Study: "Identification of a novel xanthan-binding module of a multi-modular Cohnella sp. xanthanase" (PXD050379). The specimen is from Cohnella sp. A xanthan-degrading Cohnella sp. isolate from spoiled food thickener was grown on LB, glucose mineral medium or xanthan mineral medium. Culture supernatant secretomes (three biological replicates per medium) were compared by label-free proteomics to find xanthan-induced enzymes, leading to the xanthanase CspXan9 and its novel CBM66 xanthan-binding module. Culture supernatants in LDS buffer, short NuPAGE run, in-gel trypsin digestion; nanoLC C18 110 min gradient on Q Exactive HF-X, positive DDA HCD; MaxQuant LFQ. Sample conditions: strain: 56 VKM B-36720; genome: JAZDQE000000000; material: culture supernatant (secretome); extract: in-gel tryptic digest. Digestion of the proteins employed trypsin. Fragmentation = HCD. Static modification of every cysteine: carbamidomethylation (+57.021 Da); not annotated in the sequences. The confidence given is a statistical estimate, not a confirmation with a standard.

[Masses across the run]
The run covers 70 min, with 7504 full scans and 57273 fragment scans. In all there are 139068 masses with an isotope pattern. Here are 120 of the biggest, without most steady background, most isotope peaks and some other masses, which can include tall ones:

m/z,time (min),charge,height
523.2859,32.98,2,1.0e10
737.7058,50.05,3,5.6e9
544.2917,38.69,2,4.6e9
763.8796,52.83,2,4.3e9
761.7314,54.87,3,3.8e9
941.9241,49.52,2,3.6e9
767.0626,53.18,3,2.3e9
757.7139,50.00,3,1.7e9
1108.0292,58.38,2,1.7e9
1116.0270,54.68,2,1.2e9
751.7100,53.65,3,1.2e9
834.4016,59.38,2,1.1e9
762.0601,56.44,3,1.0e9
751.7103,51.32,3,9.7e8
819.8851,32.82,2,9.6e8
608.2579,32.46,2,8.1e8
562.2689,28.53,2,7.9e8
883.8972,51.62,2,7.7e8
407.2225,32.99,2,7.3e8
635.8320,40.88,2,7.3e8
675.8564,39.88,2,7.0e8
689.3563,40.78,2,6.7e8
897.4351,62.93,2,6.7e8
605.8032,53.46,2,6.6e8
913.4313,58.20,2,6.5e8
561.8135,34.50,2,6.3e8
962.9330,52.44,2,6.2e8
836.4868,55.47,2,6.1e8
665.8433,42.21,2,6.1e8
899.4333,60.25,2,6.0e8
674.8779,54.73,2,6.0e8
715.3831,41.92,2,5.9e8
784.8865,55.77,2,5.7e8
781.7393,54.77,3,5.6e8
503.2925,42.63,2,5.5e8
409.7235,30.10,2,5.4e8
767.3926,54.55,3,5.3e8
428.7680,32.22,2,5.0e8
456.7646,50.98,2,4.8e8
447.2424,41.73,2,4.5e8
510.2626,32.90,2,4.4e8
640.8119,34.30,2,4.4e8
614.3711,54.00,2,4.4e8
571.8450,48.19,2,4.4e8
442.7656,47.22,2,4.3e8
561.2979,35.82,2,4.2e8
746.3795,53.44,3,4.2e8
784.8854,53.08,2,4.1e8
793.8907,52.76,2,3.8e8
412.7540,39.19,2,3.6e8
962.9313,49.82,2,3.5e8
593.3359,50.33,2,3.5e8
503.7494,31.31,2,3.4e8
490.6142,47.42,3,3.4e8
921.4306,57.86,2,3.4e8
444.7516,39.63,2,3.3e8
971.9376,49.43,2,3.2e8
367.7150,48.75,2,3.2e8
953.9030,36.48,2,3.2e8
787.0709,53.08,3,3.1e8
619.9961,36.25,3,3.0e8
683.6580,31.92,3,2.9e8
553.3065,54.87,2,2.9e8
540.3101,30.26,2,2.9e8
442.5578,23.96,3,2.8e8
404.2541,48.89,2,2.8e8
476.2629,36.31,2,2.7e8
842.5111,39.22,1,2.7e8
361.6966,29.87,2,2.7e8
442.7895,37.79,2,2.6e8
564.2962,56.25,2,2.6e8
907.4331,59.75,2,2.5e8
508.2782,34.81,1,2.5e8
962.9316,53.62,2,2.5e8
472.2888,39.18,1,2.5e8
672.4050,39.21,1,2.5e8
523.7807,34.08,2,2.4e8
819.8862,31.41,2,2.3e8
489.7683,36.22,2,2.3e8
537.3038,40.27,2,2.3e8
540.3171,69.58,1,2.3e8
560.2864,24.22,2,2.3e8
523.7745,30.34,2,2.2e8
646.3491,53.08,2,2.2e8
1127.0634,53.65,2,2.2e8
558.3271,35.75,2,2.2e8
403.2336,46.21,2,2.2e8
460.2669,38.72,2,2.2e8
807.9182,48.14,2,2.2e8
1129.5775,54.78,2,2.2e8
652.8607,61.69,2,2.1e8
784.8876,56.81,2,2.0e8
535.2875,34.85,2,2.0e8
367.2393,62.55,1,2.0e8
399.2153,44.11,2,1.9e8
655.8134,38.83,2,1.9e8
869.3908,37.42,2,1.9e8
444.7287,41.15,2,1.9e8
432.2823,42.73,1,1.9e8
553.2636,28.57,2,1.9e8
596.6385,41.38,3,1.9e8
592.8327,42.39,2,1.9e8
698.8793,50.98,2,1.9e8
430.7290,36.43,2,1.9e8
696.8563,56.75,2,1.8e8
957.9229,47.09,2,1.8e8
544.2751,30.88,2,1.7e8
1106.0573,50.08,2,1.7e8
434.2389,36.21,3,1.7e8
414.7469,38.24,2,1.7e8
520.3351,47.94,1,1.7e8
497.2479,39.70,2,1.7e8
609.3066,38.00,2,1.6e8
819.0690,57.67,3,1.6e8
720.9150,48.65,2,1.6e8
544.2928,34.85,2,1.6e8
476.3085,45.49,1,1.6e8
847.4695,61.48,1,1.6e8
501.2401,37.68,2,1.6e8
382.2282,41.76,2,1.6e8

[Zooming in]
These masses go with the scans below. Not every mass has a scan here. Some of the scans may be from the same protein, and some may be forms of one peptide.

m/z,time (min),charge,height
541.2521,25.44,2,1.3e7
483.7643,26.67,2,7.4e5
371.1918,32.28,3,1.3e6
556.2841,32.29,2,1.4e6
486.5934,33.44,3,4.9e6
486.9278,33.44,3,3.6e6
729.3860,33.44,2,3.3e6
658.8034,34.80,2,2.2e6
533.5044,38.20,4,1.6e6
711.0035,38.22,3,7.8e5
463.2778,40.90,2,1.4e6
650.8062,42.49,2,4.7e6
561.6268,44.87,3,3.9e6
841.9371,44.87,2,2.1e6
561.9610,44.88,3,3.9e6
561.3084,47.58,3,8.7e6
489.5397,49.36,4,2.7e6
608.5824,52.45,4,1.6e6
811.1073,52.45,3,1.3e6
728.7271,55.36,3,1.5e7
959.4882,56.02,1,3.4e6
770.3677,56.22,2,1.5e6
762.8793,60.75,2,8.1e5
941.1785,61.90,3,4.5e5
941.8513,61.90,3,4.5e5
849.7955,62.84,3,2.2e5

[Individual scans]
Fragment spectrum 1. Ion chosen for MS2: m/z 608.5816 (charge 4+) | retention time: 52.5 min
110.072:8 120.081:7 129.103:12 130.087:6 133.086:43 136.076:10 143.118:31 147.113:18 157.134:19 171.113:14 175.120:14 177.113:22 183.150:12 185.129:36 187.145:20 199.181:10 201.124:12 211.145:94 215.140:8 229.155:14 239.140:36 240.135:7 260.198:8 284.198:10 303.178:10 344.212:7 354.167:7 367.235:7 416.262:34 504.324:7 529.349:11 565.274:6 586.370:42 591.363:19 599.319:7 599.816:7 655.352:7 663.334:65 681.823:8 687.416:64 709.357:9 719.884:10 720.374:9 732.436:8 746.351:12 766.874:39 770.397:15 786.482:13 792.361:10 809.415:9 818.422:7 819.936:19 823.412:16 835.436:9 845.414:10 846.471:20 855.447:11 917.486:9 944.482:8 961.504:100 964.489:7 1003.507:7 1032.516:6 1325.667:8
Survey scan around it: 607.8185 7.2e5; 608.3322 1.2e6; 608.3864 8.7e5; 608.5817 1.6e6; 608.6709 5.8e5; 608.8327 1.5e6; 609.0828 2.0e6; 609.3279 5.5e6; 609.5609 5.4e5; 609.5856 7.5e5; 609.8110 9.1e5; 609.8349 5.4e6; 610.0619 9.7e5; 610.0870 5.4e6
Ranked matches:
#1 GLIYHAYVDKEQDIVTGIIQR (confidence 99%)
From: Transcription termination/antitermination protein NusA (nusA, A0ABT6TH69, Cohnella hashimotonis)
Interpreted peaks: 110.072 [imm. H]; 136.076 [imm. Y]; 143.118 [a2]; 171.113 [b2]; 175.120 [y1]; 284.198 [b3]; 303.178 [y2]; 344.212 [y6++]; 416.262 [y3]; 529.349 [y4]; 586.370 [y5]; 655.352 [b6]; 687.416 [y6]; 709.357 [b12++]; 766.874 [b13++]; 786.482 [y7]; 818.422 [b7]; 823.412 [b14++]; 917.486 [b8]; 1032.516 [b9]

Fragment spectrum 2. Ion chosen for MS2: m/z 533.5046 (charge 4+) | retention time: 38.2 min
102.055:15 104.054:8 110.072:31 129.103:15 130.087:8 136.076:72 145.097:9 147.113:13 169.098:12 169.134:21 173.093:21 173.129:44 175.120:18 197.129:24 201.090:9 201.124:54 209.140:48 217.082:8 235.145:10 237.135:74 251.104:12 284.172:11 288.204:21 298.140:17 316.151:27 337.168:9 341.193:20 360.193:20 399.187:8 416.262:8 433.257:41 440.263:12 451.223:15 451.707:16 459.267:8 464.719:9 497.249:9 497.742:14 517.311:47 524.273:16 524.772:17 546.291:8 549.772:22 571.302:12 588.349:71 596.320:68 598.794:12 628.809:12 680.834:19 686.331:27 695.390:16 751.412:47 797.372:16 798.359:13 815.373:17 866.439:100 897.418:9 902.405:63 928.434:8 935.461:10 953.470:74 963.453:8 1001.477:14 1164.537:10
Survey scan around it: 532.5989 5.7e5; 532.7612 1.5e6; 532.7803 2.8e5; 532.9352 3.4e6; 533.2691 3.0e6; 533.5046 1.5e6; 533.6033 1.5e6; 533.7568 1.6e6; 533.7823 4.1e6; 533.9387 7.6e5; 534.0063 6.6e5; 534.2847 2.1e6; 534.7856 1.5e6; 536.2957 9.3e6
Ranked matches:
#1 AELHSYSSGTGLMNHEEIR (confidence 99%)
From: SDR family NAD(P)-dependent oxidoreductase (KB449_05485, A0ABT6TC39, Cohnella hashimotonis)
Interpreted peaks: 102.055 [imm. E]; 104.054 [imm. M]; 110.072 [imm. H]; 136.076 [imm. Y]; 173.093 [a2]; 175.120 [y1]; 201.090 [b2]; 288.204 [y2]; 464.719 [y7++]; 546.291 [y4]; 549.772 [y9++]; 628.809 [y11++]; 797.372 [y14++]; 928.434 [y7]
Probable second peptide in the scan: HVPVYVSEDMVGHK (3+, m/z 532.93): 147.113 [y1]; 237.135 [b2]; 284.172 [y2]; 341.193 [y3]; 433.257 [b4]; 440.263 [y4]; 571.302 [y5]; 596.320 [b5]; 686.331 [y6]; 695.390 [b6]; 815.373 [y7]; 902.405 [y8]; 1001.477 [y9]; 1164.537 [y10]

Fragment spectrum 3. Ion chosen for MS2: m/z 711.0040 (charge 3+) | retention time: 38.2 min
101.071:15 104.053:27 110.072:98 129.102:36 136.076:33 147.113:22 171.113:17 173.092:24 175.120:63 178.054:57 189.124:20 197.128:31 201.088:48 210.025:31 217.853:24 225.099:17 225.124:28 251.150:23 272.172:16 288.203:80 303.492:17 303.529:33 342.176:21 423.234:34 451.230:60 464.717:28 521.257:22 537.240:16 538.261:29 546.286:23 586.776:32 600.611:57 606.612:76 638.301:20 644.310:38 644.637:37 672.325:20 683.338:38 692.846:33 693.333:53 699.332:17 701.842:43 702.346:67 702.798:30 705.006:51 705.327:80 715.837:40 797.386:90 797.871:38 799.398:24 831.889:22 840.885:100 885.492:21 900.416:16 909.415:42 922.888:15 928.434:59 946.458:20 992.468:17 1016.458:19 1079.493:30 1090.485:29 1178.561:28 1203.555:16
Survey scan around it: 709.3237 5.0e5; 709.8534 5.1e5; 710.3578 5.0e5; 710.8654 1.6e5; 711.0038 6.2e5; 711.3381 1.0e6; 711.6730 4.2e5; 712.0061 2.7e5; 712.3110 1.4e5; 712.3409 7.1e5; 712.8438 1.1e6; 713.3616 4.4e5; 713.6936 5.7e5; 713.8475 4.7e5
The same neutral mass as scan 2, in a different charge state and at about the same time. Recurring here: scan 2's b2, y1, y2, y4, y7 and y7++.
Ranked matches:
#1 AELHSYSSGTGLMNHEEIR (confidence 99%)
From: SDR family NAD(P)-dependent oxidoreductase (KB449_05485, A0ABT6TC39, Cohnella hashimotonis)
Interpreted peaks: 104.053 [imm. M]; 110.072 [imm. H]; 136.076 [imm. Y]; 171.113 [GL internal]; 173.092 [a2]; 175.120 [y1]; 201.088 [b2]; 225.099 [HS internal]; 251.150 [LH internal]; 288.203 [y2]; 342.176 [y5++]; 423.234 [a4]; 451.230 [b4]; 464.717 [y7++]; 521.257 [y8++]; 538.261 [b5]; 546.286 [y4]; 606.612 [y16+++]; 644.310 [y17+++]; 672.325 [y12++]; 683.338 [y5]; 705.006 [precursor-H2O+++]; 705.327 [precursor-NH3+++]; 715.837 [y13++]; 797.386 [y6]; 831.889 [y15-H2O++]; 840.885 [y15++]; 900.416 [y16-H2O++]; 909.415 [y16++]; 928.434 [y7]; 1090.485 [b11]; 1203.555 [b12]

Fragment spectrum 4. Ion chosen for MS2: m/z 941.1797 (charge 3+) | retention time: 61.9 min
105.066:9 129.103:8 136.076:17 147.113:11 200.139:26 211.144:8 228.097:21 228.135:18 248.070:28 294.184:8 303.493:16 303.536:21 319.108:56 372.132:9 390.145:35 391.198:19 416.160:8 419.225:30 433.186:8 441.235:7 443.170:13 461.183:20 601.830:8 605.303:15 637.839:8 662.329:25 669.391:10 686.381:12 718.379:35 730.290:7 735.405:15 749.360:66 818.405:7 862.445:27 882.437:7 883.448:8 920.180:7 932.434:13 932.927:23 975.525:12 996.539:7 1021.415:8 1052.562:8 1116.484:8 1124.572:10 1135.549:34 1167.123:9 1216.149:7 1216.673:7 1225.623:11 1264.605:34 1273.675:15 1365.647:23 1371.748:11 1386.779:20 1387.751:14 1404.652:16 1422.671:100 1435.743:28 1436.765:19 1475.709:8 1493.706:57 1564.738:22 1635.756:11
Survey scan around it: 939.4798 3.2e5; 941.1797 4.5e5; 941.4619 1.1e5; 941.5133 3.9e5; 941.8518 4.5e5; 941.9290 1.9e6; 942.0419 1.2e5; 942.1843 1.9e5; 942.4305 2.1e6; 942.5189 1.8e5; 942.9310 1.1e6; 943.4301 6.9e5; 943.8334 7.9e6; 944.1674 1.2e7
Ranked matches:
#1 NLYVDLGKVEAALPLTELM(+15.99)PTDKFK (confidence 65%)
#2 NLYVDLGKVEAALPITELM(+15.99)PTDKFK (confidence 30%)
From: Transcription termination/antitermination protein NusA (nusA, A0ABT6TH69, Cohnella hashimotonis)
Interpreted peaks, assuming the first: 129.103 [y1-H2O]; 136.076 [imm. Y]; 147.113 [y1]; 200.139 [a2]; 228.135 [b2]; 294.184 [y2]; 391.198 [b3]; 441.235 [PLTE internal]; 601.830 [b11++]; 605.303 [b5]; 718.379 [b6]; 735.405 [y6]; 882.437 [y7]; 883.448 [y7 isotope]; 1052.562 [y19++]; 1124.572 [y9]; 1216.149 [y22++]; 1225.623 [y10]; 1273.675 [b12]; 1371.748 [y12-CH4SO]; 1386.779 [b13]; 1435.743 [y12]
Probable second peptide in the scan: SCAAAGTECLISGWGNTK (2+, m/z 941.93): 248.070 [b2]; 319.108 [b3]; 390.145 [b4]; 419.225 [y4]; 461.183 [b5]; 662.329 [y6]; 749.360 [y7]; 862.445 [y8]; 975.525 [y9]; 1021.415 [b10]; 1264.605 [y11]; 1365.647 [y12]; 1422.671 [y13]; 1493.706 [y14]; 1564.738 [y15]

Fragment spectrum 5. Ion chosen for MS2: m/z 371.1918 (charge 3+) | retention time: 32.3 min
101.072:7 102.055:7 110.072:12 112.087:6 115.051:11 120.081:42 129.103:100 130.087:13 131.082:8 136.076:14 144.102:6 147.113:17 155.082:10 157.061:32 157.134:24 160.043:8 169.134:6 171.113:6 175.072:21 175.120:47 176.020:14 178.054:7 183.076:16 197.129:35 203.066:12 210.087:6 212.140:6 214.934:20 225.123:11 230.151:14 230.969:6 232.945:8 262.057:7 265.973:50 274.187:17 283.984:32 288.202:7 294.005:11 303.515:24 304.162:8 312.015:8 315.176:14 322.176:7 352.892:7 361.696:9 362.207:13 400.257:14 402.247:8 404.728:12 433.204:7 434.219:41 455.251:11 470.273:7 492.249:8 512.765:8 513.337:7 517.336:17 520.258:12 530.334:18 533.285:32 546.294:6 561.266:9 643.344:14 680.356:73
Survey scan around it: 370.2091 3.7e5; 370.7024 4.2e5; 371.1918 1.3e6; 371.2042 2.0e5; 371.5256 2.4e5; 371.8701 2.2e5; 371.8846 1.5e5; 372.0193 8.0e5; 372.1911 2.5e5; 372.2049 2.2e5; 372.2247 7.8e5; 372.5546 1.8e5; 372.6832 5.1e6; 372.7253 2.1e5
Ranked matches:
#1 SDTKFVCVR (confidence 99%)
From: SDR family NAD(P)-dependent oxidoreductase (KB449_05485, A0ABT6TC39, Cohnella hashimotonis)
Interpreted peaks: 112.087 [imm. R-NH3]; 120.081 [imm. F]; 175.072 [a2]; 175.120 [y1]; 203.066 [b2]; 274.187 [y2]; 404.728 [y6++]; 434.219 [y3]; 455.251 [y7++]; 512.765 [y8++]; 533.285 [y4]; 561.266 [b5-H2O]; 680.356 [y5]

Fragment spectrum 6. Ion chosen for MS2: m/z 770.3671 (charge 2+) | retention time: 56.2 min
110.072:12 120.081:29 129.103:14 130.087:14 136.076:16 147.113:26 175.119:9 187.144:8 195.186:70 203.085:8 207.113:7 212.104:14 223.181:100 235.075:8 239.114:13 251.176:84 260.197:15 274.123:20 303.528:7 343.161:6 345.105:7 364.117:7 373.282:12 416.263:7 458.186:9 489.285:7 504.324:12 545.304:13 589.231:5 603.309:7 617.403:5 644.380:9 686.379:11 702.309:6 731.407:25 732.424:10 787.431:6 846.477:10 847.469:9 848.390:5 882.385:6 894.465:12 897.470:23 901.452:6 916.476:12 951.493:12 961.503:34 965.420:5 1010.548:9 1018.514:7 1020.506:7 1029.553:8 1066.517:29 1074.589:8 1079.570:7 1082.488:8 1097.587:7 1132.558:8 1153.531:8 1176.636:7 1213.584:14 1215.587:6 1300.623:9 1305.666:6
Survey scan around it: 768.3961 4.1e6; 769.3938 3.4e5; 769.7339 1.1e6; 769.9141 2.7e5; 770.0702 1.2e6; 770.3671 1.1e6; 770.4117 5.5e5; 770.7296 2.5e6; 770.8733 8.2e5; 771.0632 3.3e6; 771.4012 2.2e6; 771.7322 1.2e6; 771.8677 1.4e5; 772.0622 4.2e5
Ranked matches:
#1 SM(+15.99)EFIEALGEIER (confidence 80%)
From: Transcription termination/antitermination protein NusA (nusA, A0ABT6TH69, Cohnella hashimotonis), if the peptide is right
Interpreted peaks: 120.081 [imm. F]; 175.119 [y1]; 235.075 [b2]; 364.117 [b3]; 603.309 [y5]; 787.431 [y7]; 916.476 [y8]; 1029.553 [y9]; 1176.636 [y10]; 1305.666 [y11]

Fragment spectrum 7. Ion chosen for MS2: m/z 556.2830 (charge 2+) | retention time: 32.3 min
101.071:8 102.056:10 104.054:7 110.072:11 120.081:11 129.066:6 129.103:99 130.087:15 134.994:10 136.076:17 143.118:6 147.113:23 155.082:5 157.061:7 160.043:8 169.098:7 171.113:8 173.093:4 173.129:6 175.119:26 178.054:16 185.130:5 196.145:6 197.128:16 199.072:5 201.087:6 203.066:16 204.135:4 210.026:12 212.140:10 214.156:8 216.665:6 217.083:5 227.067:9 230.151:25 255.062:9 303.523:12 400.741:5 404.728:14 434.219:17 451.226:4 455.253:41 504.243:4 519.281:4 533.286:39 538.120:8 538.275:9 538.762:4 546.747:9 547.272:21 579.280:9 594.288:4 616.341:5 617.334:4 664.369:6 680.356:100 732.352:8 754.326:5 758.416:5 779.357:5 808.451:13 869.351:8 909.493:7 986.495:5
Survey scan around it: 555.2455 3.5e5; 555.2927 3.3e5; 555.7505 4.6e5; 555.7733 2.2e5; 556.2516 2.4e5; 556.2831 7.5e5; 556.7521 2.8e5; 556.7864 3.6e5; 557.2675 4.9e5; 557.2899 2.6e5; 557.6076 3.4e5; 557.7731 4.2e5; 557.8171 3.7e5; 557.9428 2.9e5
The same neutral mass as scan 5, at another charge and at about the same time. Recurring here: scan 5's b2, y1, y3, y4, y5, y6++ and y7++.
Ranked matches:
#1 SDTKFVCVR (confidence 99%)
From: SDR family NAD(P)-dependent oxidoreductase (KB449_05485, A0ABT6TC39, Cohnella hashimotonis)
Interpreted peaks: 120.081 [imm. F]; 175.119 [y1]; 203.066 [b2]; 404.728 [y6++]; 434.219 [y3]; 455.253 [y7++]; 533.286 [y4]; 547.272 [precursor-H2O++]; 579.280 [b5]; 680.356 [y5]; 808.451 [y6]; 909.493 [y7]

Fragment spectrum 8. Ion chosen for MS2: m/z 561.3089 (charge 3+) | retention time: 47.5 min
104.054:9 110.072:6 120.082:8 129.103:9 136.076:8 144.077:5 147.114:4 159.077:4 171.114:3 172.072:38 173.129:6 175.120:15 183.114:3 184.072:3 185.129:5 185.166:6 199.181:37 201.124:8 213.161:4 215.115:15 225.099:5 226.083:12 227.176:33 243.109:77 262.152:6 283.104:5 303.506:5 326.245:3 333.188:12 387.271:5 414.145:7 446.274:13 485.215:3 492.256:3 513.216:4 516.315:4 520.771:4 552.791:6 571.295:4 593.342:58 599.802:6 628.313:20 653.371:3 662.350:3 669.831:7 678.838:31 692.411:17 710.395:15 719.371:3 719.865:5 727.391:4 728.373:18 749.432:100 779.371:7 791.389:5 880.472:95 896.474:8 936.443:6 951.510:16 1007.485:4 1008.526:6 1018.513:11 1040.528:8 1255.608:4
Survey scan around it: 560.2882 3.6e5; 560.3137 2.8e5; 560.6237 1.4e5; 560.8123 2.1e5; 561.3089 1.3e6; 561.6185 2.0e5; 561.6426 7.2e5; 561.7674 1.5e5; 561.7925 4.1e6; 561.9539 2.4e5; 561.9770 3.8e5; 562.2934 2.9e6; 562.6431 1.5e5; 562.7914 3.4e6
Ranked matches:
#1 ILVTGGTGSWGHELVR (confidence 99%)
From: SDR family NAD(P)-dependent oxidoreductase (KB449_05485, A0ABT6TC39, Cohnella hashimotonis)
Interpreted peaks: 110.072 [imm. H]; 175.120 [y1]; 199.181 [a2]; 227.176 [b2]; 326.245 [b3]; 387.271 [y3]; 492.256 [y8++]; 516.315 [y4]; 520.771 [y9++]; 571.295 [y10++]; 599.802 [y11++]; 628.313 [y12++]; 653.371 [y5]; 669.831 [y13-H2O++]; 678.838 [y13++]; 710.395 [y6]; 719.371 [y14-H2O++]; 719.865 [y14-NH3++]; 728.373 [y14++]; 896.474 [y7]; 1040.528 [y9]; 1255.608 [y12]

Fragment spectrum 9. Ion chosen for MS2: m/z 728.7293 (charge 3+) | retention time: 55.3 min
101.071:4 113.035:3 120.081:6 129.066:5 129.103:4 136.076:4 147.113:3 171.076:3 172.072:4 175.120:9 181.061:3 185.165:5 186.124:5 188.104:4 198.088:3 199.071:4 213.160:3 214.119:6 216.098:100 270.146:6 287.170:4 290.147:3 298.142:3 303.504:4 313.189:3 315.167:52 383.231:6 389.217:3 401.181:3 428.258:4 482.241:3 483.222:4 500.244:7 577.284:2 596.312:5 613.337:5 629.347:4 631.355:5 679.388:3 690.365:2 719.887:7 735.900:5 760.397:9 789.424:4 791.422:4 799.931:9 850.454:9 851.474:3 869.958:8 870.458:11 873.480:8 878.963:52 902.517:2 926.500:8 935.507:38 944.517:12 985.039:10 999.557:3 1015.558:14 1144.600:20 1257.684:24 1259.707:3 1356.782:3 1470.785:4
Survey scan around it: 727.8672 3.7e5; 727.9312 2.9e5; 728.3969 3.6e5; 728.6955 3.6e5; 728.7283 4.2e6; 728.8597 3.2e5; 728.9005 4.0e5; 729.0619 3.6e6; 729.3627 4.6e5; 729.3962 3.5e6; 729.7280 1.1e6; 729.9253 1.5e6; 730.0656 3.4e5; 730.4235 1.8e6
Ranked matches:
#1 TNVLGTQNVIEAAIENKVDR (confidence 99%)
From: SDR family NAD(P)-dependent oxidoreductase (KB449_05485, A0ABT6TC39, Cohnella hashimotonis)
Interpreted peaks: 101.071 [imm. Q]; 175.120 [y1]; 185.165 [VL-CO internal]; 186.124 [NV-CO internal]; 188.104 [a2]; 198.088 [b2-H2O]; 199.071 [b2-NH3]; 213.160 [VL internal]; 214.119 [NV internal]; 216.098 [b2]; 287.170 [a3]; 290.147 [y2]; 298.142 [b3-NH3]; 315.167 [b3]; 389.217 [y3]; 401.181 [GTQN internal]; 629.347 [y11++]; 631.355 [y5]; 735.900 [y13++]; 760.397 [y6]; 791.422 [y14-NH3++]; 799.931 [y14++]; 850.454 [y15++]; 869.958 [y16-H2O++]; 870.458 [y16-NH3++]; 873.480 [y7]; 878.963 [y16++]; 926.500 [y8-H2O]; 935.507 [y17++]; 944.517 [y8]; 985.039 [y18++]; 1015.558 [y9]; 1144.600 [y10]; 1257.684 [y11]; 1470.785 [y13]

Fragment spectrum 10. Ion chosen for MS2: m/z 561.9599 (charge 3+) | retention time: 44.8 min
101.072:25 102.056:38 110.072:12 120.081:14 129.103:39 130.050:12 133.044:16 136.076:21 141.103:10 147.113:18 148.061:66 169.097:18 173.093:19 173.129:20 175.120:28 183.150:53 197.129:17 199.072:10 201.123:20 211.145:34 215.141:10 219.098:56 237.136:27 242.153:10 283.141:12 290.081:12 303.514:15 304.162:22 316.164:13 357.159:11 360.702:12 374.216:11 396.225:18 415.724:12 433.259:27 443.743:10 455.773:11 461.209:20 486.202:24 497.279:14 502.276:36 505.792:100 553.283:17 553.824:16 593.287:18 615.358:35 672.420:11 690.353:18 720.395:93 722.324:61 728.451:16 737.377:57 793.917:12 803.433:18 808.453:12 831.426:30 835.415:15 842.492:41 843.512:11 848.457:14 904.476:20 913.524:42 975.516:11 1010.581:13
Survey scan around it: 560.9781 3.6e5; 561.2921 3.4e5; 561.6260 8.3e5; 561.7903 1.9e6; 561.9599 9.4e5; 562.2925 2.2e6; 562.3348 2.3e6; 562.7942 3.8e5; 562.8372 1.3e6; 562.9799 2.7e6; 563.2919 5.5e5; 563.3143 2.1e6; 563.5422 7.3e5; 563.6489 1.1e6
Ranked matches:
#1 HVPVCEIQPYEALK picked at isotope +1 (confidence 99%)
From: SDR family NAD(P)-dependent oxidoreductase (KB449_05485, A0ABT6TC39, Cohnella hashimotonis)
Interpreted peaks: 101.072 [imm. Q]; 102.056 [imm. E]; 110.072 [imm. H]; 129.103 [y1-H2O]; 133.044 [imm. C(cam)]; 136.076 [imm. Y]; 147.113 [y1]; 237.136 [b2]; 357.159 [PVC internal]; 360.702 [y6++]; 415.724 [y7-H2O++]; 433.259 [b4]; 486.202 [PVCE internal]; 593.287 [b5]; 720.395 [y6]; 722.324 [b6]; 831.426 [y7-NH3]; 835.415 [b7]; 848.457 [y7]

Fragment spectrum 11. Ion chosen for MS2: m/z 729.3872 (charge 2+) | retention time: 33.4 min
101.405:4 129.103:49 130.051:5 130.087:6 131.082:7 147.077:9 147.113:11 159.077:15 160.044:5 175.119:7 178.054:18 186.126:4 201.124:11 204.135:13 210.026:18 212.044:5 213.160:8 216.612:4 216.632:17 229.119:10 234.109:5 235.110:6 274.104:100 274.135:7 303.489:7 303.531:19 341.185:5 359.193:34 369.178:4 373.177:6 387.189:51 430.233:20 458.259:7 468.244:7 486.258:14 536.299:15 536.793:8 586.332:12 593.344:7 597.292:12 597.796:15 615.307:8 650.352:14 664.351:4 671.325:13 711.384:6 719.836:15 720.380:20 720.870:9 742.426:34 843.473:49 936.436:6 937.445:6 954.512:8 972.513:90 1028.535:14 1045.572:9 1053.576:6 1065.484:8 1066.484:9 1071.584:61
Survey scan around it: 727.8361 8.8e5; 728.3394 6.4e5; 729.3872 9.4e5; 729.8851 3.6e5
Ranked matches:
#1 SAEVVETGVRPGEK (confidence 98%)
From: SDR family NAD(P)-dependent oxidoreductase (KB449_05485, A0ABT6TC39, Cohnella hashimotonis)
Interpreted peaks: 129.103 [y1-H2O]; 130.087 [y1-NH3]; 131.082 [a2]; 147.113 [y1]; 159.077 [b2]; 201.124 [EV-CO internal]; 229.119 [EV internal]; 359.193 [a4]; 369.178 [b4-H2O]; 387.189 [b4]; 430.233 [y4]; 458.259 [a5]; 468.244 [b5-H2O]; 486.258 [b5]; 536.299 [y10++]; 586.332 [y5]; 597.292 [b6-H2O]; 615.307 [b6]; 650.352 [y12++]; 720.380 [precursor-H2O++]; 720.870 [precursor-NH3++]; 742.426 [y7]; 843.473 [y8]; 954.512 [y9-H2O]; 972.513 [y9]; 1028.535 [b10]; 1053.576 [y10-H2O]; 1071.584 [y10]

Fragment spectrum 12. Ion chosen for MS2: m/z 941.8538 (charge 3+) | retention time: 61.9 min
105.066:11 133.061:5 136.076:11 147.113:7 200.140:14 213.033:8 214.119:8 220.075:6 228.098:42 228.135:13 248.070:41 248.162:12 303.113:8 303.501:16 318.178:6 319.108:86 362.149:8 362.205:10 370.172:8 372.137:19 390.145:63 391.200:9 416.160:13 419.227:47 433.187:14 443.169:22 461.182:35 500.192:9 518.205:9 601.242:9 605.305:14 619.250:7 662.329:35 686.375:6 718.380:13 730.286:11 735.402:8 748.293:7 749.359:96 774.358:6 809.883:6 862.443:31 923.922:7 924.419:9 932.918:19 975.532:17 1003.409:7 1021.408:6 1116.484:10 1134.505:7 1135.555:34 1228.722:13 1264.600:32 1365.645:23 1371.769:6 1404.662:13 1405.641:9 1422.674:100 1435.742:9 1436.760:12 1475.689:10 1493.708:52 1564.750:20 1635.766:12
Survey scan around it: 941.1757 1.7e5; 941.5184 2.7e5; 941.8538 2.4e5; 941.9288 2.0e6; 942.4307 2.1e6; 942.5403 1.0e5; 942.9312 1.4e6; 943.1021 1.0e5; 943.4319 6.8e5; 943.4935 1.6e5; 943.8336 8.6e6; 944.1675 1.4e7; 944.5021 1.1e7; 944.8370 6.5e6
Ranked matches:
#1 NLYVDLGKVEAALPLTELM(+15.99)PTDKFK picked at isotope +2 (confidence 25%)
#2 NLYVDLGKVEAALPITELM(+15.99)PTDKFK picked at isotope +2 (confidence 10%)
From: Transcription termination/antitermination protein NusA (nusA, A0ABT6TH69, Cohnella hashimotonis), if the peptide is right
Interpreted peaks, assuming the first: 136.076 [imm. Y]; 147.113 [y1]; 200.140 [a2]; 228.135 [b2]; 391.200 [b3]; 605.305 [b5]; 718.380 [b6]; 735.402 [y6]; 1435.742 [y12]

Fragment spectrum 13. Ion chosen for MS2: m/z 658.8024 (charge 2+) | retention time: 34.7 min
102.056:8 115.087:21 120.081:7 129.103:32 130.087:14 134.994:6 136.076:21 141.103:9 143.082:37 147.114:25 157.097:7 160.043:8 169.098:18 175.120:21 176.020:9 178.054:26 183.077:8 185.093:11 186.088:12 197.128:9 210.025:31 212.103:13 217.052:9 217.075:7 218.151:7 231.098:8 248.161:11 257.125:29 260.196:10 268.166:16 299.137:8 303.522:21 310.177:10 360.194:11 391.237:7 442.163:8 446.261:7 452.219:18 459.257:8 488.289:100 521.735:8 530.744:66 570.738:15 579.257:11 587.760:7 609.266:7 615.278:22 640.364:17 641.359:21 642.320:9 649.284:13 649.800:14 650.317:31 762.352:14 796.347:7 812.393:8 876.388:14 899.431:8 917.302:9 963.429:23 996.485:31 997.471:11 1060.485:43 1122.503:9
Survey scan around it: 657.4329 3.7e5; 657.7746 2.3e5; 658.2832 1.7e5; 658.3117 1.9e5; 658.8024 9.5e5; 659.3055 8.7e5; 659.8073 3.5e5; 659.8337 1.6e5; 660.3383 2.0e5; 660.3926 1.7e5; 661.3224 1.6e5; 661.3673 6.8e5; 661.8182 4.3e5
Ranked matches:
#1 AANPSNFYGM(+15.99)TK (confidence 99%)
From: SDR family NAD(P)-dependent oxidoreductase (KB449_05485, A0ABT6TC39, Cohnella hashimotonis)
Interpreted peaks: 115.087 [a2]; 120.081 [imm. F]; 129.103 [y1-H2O]; 130.087 [y1-NH3]; 136.076 [imm. Y]; 143.082 [b2]; 147.114 [y1]; 248.161 [y2]; 257.125 [b3]; 299.137 [NPS internal]; 452.219 [y4]; 521.735 [y9-H2O++]; 530.744 [y9++]; 579.257 [y10-NH3++]; 587.760 [y10++]; 609.266 [PSNFY internal]; 615.278 [y5]; 649.800 [precursor-H2O++]; 762.352 [y6]; 812.393 [y7-CH4SO]; 876.388 [y7]; 899.431 [y8-CH4SO]; 963.429 [y8]; 996.485 [y9-CH4SO]; 1060.485 [y9]

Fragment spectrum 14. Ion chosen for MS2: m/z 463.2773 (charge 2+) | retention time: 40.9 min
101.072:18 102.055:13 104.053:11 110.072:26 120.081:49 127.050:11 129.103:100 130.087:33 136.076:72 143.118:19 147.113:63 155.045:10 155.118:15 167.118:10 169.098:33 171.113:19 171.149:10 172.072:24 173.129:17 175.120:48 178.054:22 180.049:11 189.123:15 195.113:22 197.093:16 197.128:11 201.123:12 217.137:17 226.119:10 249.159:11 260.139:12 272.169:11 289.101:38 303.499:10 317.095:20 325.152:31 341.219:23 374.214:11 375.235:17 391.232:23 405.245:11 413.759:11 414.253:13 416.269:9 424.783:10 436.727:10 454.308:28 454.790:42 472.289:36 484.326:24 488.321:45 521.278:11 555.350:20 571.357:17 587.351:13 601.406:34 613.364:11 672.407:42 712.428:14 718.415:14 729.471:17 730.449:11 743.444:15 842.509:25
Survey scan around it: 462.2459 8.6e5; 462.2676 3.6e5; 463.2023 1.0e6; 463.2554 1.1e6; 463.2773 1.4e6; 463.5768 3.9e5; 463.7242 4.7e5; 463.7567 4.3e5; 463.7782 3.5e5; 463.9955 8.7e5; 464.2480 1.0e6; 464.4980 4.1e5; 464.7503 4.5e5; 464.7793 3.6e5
Ranked matches:
#1 (+42.01)-GPQIILSR (confidence 85%)
From: Transcription termination/antitermination protein NusA (nusA, A0ABT6TH69, Cohnella hashimotonis)
Interpreted peaks: 101.072 [imm. Q]; 169.098 [a2]; 175.120 [y1]; 197.093 [b2]; 325.152 [b3]; 375.235 [y3]; 405.245 [y7-NH3++]; 413.759 [y7++]; 488.321 [y4]; 601.406 [y5]; 729.471 [y6]

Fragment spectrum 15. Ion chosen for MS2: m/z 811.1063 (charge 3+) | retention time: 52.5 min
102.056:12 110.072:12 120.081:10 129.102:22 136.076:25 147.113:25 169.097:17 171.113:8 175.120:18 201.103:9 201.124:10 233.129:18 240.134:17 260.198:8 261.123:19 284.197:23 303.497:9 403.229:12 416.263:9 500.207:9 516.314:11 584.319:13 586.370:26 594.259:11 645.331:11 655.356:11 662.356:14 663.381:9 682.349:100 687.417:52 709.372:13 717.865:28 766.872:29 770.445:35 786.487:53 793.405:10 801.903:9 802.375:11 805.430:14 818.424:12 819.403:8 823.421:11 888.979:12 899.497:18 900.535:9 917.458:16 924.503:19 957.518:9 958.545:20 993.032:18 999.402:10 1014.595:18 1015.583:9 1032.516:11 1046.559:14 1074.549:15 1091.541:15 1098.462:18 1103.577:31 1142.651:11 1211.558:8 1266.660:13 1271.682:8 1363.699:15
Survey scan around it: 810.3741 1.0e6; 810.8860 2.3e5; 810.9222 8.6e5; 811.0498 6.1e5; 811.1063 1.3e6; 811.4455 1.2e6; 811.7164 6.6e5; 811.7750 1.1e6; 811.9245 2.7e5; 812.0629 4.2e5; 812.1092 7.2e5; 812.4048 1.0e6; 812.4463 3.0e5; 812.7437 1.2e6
Same neutral mass as scan 1, in a different charge state and at about the same time. Recurring here: scan 1's b12++, b13++, b14++, y1, y3, y5, y6 and y7.
Ranked matches:
#1 GLIYHAYVDKEQDIVTGIIQR (confidence 99%)
From: Transcription termination/antitermination protein NusA (nusA, A0ABT6TH69, Cohnella hashimotonis)
Interpreted peaks: 102.056 [imm. E]; 110.072 [imm. H]; 136.076 [imm. Y]; 171.113 [b2]; 175.120 [y1]; 201.124 [VT internal]; 284.197 [b3]; 416.263 [y3]; 584.319 [b5]; 586.370 [y5]; 645.331 [b11++]; 655.356 [b6]; 687.417 [y6]; 709.372 [b12++]; 766.872 [b13++]; 786.487 [y7]; 805.430 [precursor-NH3+++]; 818.424 [b7]; 823.421 [b14++]; 888.979 [y15++]; 924.503 [y16++]; 993.032 [y17++]; 1014.595 [y9]; 1032.516 [b9]; 1074.549 [y18++]; 1142.651 [y10]; 1271.682 [y11]

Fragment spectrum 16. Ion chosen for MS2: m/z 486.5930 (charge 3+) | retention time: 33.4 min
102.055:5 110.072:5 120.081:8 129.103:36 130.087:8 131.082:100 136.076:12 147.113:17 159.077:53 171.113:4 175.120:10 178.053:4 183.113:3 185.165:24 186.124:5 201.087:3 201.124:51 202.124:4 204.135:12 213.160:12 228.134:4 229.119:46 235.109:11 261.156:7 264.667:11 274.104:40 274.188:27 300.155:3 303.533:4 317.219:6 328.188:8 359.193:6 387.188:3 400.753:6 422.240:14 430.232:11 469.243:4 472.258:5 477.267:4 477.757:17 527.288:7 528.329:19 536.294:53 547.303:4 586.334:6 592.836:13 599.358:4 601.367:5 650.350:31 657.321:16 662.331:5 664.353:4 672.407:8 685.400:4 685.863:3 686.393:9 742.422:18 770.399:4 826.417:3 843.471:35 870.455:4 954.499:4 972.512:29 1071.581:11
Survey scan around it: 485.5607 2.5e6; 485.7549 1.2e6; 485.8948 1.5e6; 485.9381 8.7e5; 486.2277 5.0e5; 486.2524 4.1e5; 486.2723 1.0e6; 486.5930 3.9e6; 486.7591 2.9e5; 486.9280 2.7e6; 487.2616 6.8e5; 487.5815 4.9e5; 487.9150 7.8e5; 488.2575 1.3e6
The same neutral mass as scan 11, at another charge and at about the same time. Shared peaks include scan 11's y4, y5, y7, y8, y9, y10, y10++ and y12++.
Ranked matches:
#1 SAEVVETGVRPGEK (confidence 95%)
From: SDR family NAD(P)-dependent oxidoreductase (KB449_05485, A0ABT6TC39, Cohnella hashimotonis)
Interpreted peaks: 102.055 [imm. E]; 129.103 [y1-H2O]; 130.087 [y1-NH3]; 131.082 [a2]; 147.113 [y1]; 159.077 [b2]; 201.087 [AE internal]; 201.124 [EV-CO internal]; 229.119 [EV internal]; 300.155 [AEV internal]; 328.188 [EVV internal]; 359.193 [a4]; 387.188 [b4]; 422.240 [y8++]; 430.232 [y4]; 477.757 [y9-H2O++]; 527.288 [y10-H2O++]; 536.294 [y10++]; 586.334 [y5]; 650.350 [y12++]; 685.400 [y6]; 685.863 [y13++]; 742.422 [y7]; 843.471 [y8]; 954.499 [y9-H2O]; 972.512 [y9]; 1071.581 [y10]

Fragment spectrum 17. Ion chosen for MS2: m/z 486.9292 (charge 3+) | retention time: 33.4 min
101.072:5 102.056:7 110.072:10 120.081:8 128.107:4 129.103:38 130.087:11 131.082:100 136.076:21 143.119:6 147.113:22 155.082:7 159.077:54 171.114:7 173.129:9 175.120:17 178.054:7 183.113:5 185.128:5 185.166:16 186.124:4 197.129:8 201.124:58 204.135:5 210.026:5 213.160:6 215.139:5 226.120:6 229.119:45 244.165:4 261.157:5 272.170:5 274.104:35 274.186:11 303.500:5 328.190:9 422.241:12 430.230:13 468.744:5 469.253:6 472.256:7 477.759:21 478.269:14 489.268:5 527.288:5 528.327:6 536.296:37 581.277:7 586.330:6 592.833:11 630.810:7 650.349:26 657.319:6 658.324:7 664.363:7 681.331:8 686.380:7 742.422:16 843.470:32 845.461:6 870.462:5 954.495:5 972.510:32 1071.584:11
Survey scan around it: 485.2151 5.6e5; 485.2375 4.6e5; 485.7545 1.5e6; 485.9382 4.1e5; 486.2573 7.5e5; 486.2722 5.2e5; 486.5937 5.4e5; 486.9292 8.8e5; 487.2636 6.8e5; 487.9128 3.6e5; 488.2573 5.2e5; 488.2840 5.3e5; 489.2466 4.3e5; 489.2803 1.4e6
Ranked matches:
#1 SAEVVETGVRPGEK picked at isotope +1 (confidence 98%)
From: SDR family NAD(P)-dependent oxidoreductase (KB449_05485, A0ABT6TC39, Cohnella hashimotonis)
Interpreted peaks: 102.056 [imm. E]; 129.103 [y1-H2O]; 130.087 [y1-NH3]; 131.082 [a2]; 147.113 [y1]; 155.082 [PG internal]; 159.077 [b2]; 201.124 [EV-CO internal]; 229.119 [EV internal]; 328.190 [EVV internal]; 422.241 [y8++]; 430.230 [y4]; 477.759 [y9-H2O++]; 527.288 [y10-H2O++]; 536.296 [y10++]; 586.330 [y5]; 650.349 [y12++]; 742.422 [y7]; 843.470 [y8]; 954.495 [y9-H2O]; 972.510 [y9]; 1071.584 [y10]

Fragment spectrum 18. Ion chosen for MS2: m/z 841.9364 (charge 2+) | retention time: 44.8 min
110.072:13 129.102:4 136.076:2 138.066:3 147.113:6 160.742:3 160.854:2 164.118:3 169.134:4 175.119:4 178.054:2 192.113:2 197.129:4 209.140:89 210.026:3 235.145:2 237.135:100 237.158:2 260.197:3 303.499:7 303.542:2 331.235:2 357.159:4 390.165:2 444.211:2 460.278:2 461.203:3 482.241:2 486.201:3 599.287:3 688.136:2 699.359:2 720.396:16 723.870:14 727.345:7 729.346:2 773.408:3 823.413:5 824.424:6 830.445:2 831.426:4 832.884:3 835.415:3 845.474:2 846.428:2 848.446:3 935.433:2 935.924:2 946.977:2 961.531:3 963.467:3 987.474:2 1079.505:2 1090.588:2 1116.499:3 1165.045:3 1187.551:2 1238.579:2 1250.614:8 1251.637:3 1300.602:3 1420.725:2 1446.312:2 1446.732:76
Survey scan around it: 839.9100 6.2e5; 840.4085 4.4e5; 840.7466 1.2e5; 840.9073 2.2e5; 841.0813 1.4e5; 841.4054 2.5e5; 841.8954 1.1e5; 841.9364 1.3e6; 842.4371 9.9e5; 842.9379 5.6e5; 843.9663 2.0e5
Ranked matches:
#1 HVPVCEIQPYEALK (confidence 99%)
From: SDR family NAD(P)-dependent oxidoreductase (KB449_05485, A0ABT6TC39, Cohnella hashimotonis)
Interpreted peaks: 110.072 [imm. H]; 129.102 [y1-H2O]; 136.076 [imm. Y]; 147.113 [y1]; 169.134 [VP-CO internal]; 197.129 [VP internal]; 209.140 [a2]; 237.135 [b2]; 260.197 [y2]; 331.235 [y3]; 357.159 [PVC internal]; 390.165 [PYE internal]; 460.278 [y4]; 461.203 [PYEA internal]; 482.241 [b8++]; 486.201 [PVCE internal]; 599.287 [PVCEI internal]; 720.396 [y6]; 723.870 [y12++]; 727.345 [PVCEIQ internal]; 773.408 [y13++]; 830.445 [y7-H2O]; 831.426 [y7-NH3]; 835.415 [b7]; 848.446 [y7]; 961.531 [y8]; 963.467 [b8]; 1090.588 [y9]; 1250.614 [y10]; 1446.732 [y12]

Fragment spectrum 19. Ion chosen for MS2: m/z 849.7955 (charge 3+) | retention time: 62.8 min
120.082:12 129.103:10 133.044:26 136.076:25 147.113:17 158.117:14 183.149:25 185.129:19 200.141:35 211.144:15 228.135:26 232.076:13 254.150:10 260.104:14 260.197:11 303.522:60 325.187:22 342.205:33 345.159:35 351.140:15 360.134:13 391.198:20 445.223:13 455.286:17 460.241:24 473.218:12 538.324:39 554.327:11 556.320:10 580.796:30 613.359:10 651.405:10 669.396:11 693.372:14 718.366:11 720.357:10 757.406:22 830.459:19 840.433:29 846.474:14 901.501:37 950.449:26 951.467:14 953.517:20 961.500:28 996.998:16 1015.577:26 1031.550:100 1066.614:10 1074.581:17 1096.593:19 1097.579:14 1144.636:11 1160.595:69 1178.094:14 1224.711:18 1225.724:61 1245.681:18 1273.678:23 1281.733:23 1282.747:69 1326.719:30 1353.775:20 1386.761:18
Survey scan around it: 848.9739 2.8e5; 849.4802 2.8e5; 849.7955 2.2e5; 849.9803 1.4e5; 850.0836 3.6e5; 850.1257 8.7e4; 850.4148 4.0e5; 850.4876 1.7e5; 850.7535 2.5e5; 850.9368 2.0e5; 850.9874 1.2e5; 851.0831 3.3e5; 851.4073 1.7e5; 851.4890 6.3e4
Ranked matches:
#1 NLYVDLGKVEAALPLTELM(+15.99)PTDK picked at isotope +1 (confidence 60%)
#2 NLYVDLGKVEAALPITELM(+15.99)PTDK picked at isotope +1 (confidence 25%)
From: Transcription termination/antitermination protein NusA (nusA, A0ABT6TH69, Cohnella hashimotonis)
Interpreted peaks, assuming the first: 129.103 [y1-H2O]; 136.076 [imm. Y]; 147.113 [y1]; 200.141 [a2]; 228.135 [b2]; 391.198 [b3]; 460.241 [y4]; 580.796 [y10++]; 720.357 [y6]; 950.449 [y8]; 1096.593 [y10-CH4SO]; 1160.595 [y10]; 1245.681 [a12]; 1273.678 [b12]; 1386.761 [b13]

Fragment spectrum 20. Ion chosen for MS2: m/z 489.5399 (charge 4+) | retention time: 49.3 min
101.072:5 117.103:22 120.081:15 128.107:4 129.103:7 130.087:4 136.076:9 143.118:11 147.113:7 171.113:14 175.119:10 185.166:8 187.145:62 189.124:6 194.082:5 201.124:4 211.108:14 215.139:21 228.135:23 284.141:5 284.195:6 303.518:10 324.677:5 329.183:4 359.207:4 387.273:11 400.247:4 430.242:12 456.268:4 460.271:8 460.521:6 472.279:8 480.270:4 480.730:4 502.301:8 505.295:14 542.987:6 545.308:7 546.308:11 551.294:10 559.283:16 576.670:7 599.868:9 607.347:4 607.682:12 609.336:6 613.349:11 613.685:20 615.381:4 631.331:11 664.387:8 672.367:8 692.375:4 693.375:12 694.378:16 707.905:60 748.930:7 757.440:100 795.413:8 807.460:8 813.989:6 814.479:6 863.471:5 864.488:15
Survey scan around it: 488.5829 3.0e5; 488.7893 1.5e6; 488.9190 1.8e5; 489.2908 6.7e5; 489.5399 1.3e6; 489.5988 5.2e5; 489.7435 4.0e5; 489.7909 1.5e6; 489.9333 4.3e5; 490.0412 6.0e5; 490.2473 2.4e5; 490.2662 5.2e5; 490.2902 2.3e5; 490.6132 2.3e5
Ranked matches:
#1 VQTIVN(+0.98)ELKGEKIDIVR (confidence 90%)
From: Transcription termination/antitermination protein NusA (nusA, A0ABT6TH69, Cohnella hashimotonis)
Interpreted peaks: 101.072 [imm. Q]; 175.119 [y1]; 211.108 [b2-NH3]; 228.135 [b2]; 329.183 [b3]; 387.273 [y3]; 456.268 [y8-H2O++]; 502.301 [y4]; 505.295 [y13+++]; 542.987 [y14+++]; 576.670 [y15+++]; 615.381 [y5]; 707.905 [y12++]; 757.440 [y13++]

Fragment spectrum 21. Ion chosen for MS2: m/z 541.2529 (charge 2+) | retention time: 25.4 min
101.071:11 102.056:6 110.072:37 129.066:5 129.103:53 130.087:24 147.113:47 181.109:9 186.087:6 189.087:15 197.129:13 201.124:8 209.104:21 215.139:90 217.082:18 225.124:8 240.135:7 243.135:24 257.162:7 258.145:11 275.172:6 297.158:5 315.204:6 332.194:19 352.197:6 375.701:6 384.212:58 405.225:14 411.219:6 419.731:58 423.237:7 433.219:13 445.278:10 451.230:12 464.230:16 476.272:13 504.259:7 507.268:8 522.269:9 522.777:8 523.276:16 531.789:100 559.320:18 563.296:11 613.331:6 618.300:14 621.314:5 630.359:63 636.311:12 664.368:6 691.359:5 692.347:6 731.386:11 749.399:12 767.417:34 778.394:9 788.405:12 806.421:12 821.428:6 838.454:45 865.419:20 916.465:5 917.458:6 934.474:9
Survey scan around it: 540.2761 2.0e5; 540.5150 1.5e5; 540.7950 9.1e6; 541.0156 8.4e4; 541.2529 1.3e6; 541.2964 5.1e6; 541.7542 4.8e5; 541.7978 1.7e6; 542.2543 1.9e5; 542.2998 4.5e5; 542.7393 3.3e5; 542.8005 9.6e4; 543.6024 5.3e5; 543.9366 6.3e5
Ranked matches:
#1 SESSQVAMSR (confidence 90%)
From: SDR family NAD(P)-dependent oxidoreductase (KB449_05485, A0ABT6TC39, Cohnella hashimotonis)
Interpreted peaks: 101.071 [imm. Q]; 102.056 [imm. E]; 189.087 [a2]; 217.082 [b2]; 433.219 [y8++]; 464.230 [y4]; 563.296 [y5]; 691.359 [y6]; 778.394 [y7]; 865.419 [y8]

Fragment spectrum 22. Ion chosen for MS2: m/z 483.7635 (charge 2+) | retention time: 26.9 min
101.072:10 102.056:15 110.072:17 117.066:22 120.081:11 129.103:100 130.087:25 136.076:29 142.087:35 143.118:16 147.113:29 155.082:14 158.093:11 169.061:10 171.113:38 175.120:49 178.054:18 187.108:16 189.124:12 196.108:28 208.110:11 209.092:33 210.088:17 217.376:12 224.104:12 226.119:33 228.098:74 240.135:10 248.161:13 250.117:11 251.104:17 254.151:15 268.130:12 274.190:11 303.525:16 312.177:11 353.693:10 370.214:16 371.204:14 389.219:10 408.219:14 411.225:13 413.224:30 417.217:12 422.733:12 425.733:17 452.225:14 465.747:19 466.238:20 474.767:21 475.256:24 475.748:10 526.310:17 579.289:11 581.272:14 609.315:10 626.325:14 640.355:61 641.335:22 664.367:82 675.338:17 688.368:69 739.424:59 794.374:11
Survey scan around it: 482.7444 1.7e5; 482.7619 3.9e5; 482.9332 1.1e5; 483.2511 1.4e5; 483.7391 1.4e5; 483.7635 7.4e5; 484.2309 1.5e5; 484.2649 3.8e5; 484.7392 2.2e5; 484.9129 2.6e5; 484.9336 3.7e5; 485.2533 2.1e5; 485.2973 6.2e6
Ranked matches:
#1 (+42.01)-GQVNLTHR (confidence 85%)
From: SDR family NAD(P)-dependent oxidoreductase (KB449_05485, A0ABT6TC39, Cohnella hashimotonis)
Interpreted peaks: 101.072 [imm. Q]; 110.072 [imm. H]; 158.093 [y1-NH3]; 175.120 [y1]; 210.088 [b2-H2O]; 228.098 [b2]; 312.177 [y2]; 370.214 [y6++]; 413.224 [y3]; 425.733 [y7-NH3++]; 466.238 [NLTH internal]; 526.310 [y4]; 640.355 [y5]; 739.424 [y6]

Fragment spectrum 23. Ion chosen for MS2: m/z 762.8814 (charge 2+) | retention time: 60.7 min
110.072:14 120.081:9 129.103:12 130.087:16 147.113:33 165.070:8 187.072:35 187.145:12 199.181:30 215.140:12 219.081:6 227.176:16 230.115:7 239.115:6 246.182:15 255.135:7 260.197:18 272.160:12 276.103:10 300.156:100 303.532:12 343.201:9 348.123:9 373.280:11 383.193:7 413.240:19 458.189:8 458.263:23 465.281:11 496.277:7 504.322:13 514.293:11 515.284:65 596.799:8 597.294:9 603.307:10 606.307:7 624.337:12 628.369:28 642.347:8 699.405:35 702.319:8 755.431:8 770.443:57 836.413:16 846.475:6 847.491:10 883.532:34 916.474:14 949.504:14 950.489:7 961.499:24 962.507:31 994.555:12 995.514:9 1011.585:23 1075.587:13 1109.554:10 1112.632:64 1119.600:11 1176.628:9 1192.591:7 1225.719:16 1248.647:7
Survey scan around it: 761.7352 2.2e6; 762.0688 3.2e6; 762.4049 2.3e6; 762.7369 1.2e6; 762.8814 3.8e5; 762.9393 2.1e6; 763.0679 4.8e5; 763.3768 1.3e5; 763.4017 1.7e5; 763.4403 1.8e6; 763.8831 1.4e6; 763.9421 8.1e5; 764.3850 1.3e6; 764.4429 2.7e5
Ranked matches:
#1 SMEFIEALGEIER picked at isotope +1 (confidence 50%)
From: Transcription termination/antitermination protein NusA (nusA, A0ABT6TH69, Cohnella hashimotonis), if the peptide is right
Interpreted peaks: 120.081 [imm. F]; 219.081 [b2]; 348.123 [b3]; 515.284 [y9++]; 603.307 [y5]; 916.474 [y8]; 1176.628 [y10]

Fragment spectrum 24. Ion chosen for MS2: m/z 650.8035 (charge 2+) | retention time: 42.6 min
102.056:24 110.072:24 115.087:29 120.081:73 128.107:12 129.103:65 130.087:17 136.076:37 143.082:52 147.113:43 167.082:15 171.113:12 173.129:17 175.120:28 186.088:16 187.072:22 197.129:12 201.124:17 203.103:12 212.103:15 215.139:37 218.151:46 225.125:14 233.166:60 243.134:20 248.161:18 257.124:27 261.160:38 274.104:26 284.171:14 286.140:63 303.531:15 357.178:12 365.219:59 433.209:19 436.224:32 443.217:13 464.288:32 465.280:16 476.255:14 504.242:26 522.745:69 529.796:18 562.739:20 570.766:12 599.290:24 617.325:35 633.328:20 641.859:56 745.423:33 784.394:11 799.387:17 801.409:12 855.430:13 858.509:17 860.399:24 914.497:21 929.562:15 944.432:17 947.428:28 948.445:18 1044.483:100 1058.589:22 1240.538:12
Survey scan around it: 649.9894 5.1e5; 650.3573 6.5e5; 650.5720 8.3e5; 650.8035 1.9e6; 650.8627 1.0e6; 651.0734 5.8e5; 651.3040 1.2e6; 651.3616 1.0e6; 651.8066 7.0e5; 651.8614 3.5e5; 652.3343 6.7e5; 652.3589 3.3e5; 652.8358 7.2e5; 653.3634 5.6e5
Against scan 13, this peptide measures about 16.00 Da lighter. Shared peaks include that scan's b2, b3, y1 and y2. Moved by the same mass: that scan's y4 to 436.224, y5 to 599.290, y7 to 860.399, y8 to 947.428, y9 to 1044.483.
Ranked matches:
#1 AANPSNFYGMTK (confidence 99%)
From: SDR family NAD(P)-dependent oxidoreductase (KB449_05485, A0ABT6TC39, Cohnella hashimotonis)
Interpreted peaks: 115.087 [a2]; 120.081 [imm. F]; 129.103 [y1-H2O]; 130.087 [y1-NH3]; 136.076 [imm. Y]; 143.082 [b2]; 147.113 [y1]; 248.161 [y2]; 257.124 [b3]; 436.224 [y4]; 522.745 [y9++]; 570.766 [y10-H2O++]; 599.290 [y5]; 860.399 [y7]; 947.428 [y8]; 1044.483 [y9]

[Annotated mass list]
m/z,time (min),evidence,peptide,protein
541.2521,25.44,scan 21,SESSQVAMSR,SDR family NAD(P)-dependent oxidoreductase (A0ABT6TC39)
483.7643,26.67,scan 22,(+42.01)-GQVNLTHR,SDR family NAD(P)-dependent oxidoreductase (A0ABT6TC39)
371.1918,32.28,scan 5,SDTKFVCVR,SDR family NAD(P)-dependent oxidoreductase (A0ABT6TC39)
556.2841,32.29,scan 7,SDTKFVCVR,SDR family NAD(P)-dependent oxidoreductase (A0ABT6TC39)
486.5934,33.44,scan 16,SAEVVETGVRPGEK,SDR family NAD(P)-dependent oxidoreductase (A0ABT6TC39)
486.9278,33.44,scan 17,SAEVVETGVRPGEK picked at isotope +1,SDR family NAD(P)-dependent oxidoreductase (A0ABT6TC39)
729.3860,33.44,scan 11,SAEVVETGVRPGEK,SDR family NAD(P)-dependent oxidoreductase (A0ABT6TC39)
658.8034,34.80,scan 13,AANPSNFYGM(+15.99)TK,SDR family NAD(P)-dependent oxidoreductase (A0ABT6TC39)
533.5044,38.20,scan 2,AELHSYSSGTGLMNHEEIR,SDR family NAD(P)-dependent oxidoreductase (A0ABT6TC39)
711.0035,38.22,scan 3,AELHSYSSGTGLMNHEEIR,SDR family NAD(P)-dependent oxidoreductase (A0ABT6TC39)
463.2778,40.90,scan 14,(+42.01)-GPQIILSR,nusA
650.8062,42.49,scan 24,AANPSNFYGMTK,SDR family NAD(P)-dependent oxidoreductase (A0ABT6TC39)
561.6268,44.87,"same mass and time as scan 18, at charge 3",HVPVCEIQPYEALK,SDR family NAD(P)-dependent oxidoreductase (A0ABT6TC39)
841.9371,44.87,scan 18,HVPVCEIQPYEALK,SDR family NAD(P)-dependent oxidoreductase (A0ABT6TC39)
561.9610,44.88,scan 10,HVPVCEIQPYEALK picked at isotope +1,SDR family NAD(P)-dependent oxidoreductase (A0ABT6TC39)
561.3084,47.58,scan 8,ILVTGGTGSWGHELVR,SDR family NAD(P)-dependent oxidoreductase (A0ABT6TC39)
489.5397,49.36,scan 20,VQTIVN(+0.98)ELKGEKIDIVR,nusA
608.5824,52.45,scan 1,GLIYHAYVDKEQDIVTGIIQR,nusA
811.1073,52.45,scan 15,GLIYHAYVDKEQDIVTGIIQR,nusA
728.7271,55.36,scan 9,TNVLGTQNVIEAAIENKVDR,SDR family NAD(P)-dependent oxidoreductase (A0ABT6TC39)
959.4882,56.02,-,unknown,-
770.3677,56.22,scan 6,SM(+15.99)EFIEALGEIER (uncertain),"nusA, if the peptide is right"
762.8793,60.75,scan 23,SMEFIEALGEIER picked at isotope +1 (only a guess),"nusA, if the peptide is right"
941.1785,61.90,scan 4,NLYVDLGKVEAALPLTELM(+15.99)PTDKFK (I or L uncertain),nusA
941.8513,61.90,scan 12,NLYVDLGKVEAALPLTELM(+15.99)PTDKFK picked at isotope +2 (only a guess),"nusA, if the peptide is right"
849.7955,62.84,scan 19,NLYVDLGKVEAALPLTELM(+15.99)PTDK picked at isotope +1 (I or L uncertain),nusA

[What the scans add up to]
- Scans 1, 4, 14, 15, 19 and 20: 5 peptides of Transcription termination/antitermination protein NusA (nusA, A0ABT6TH69, Cohnella hashimotonis). These scans cover residues 124-144, 149-173, 191-198 and 258-274 of its 365 residues. Scans 6, 12 and 23 may belong here too.
- Scans 2, 3, 5, 7, 8, 9, 10, 11, 13, 16, 17, 18, 21, 22 and 24: 9 peptides of SDR family NAD(P)-dependent oxidoreductase (KB449_05485, A0ABT6TC39, Cohnella hashimotonis). These scans cover residues 7-22, 38-47, 85-118, 127-138, 153-161, 184-191, 243-256 and 299-317 of its 327 residues.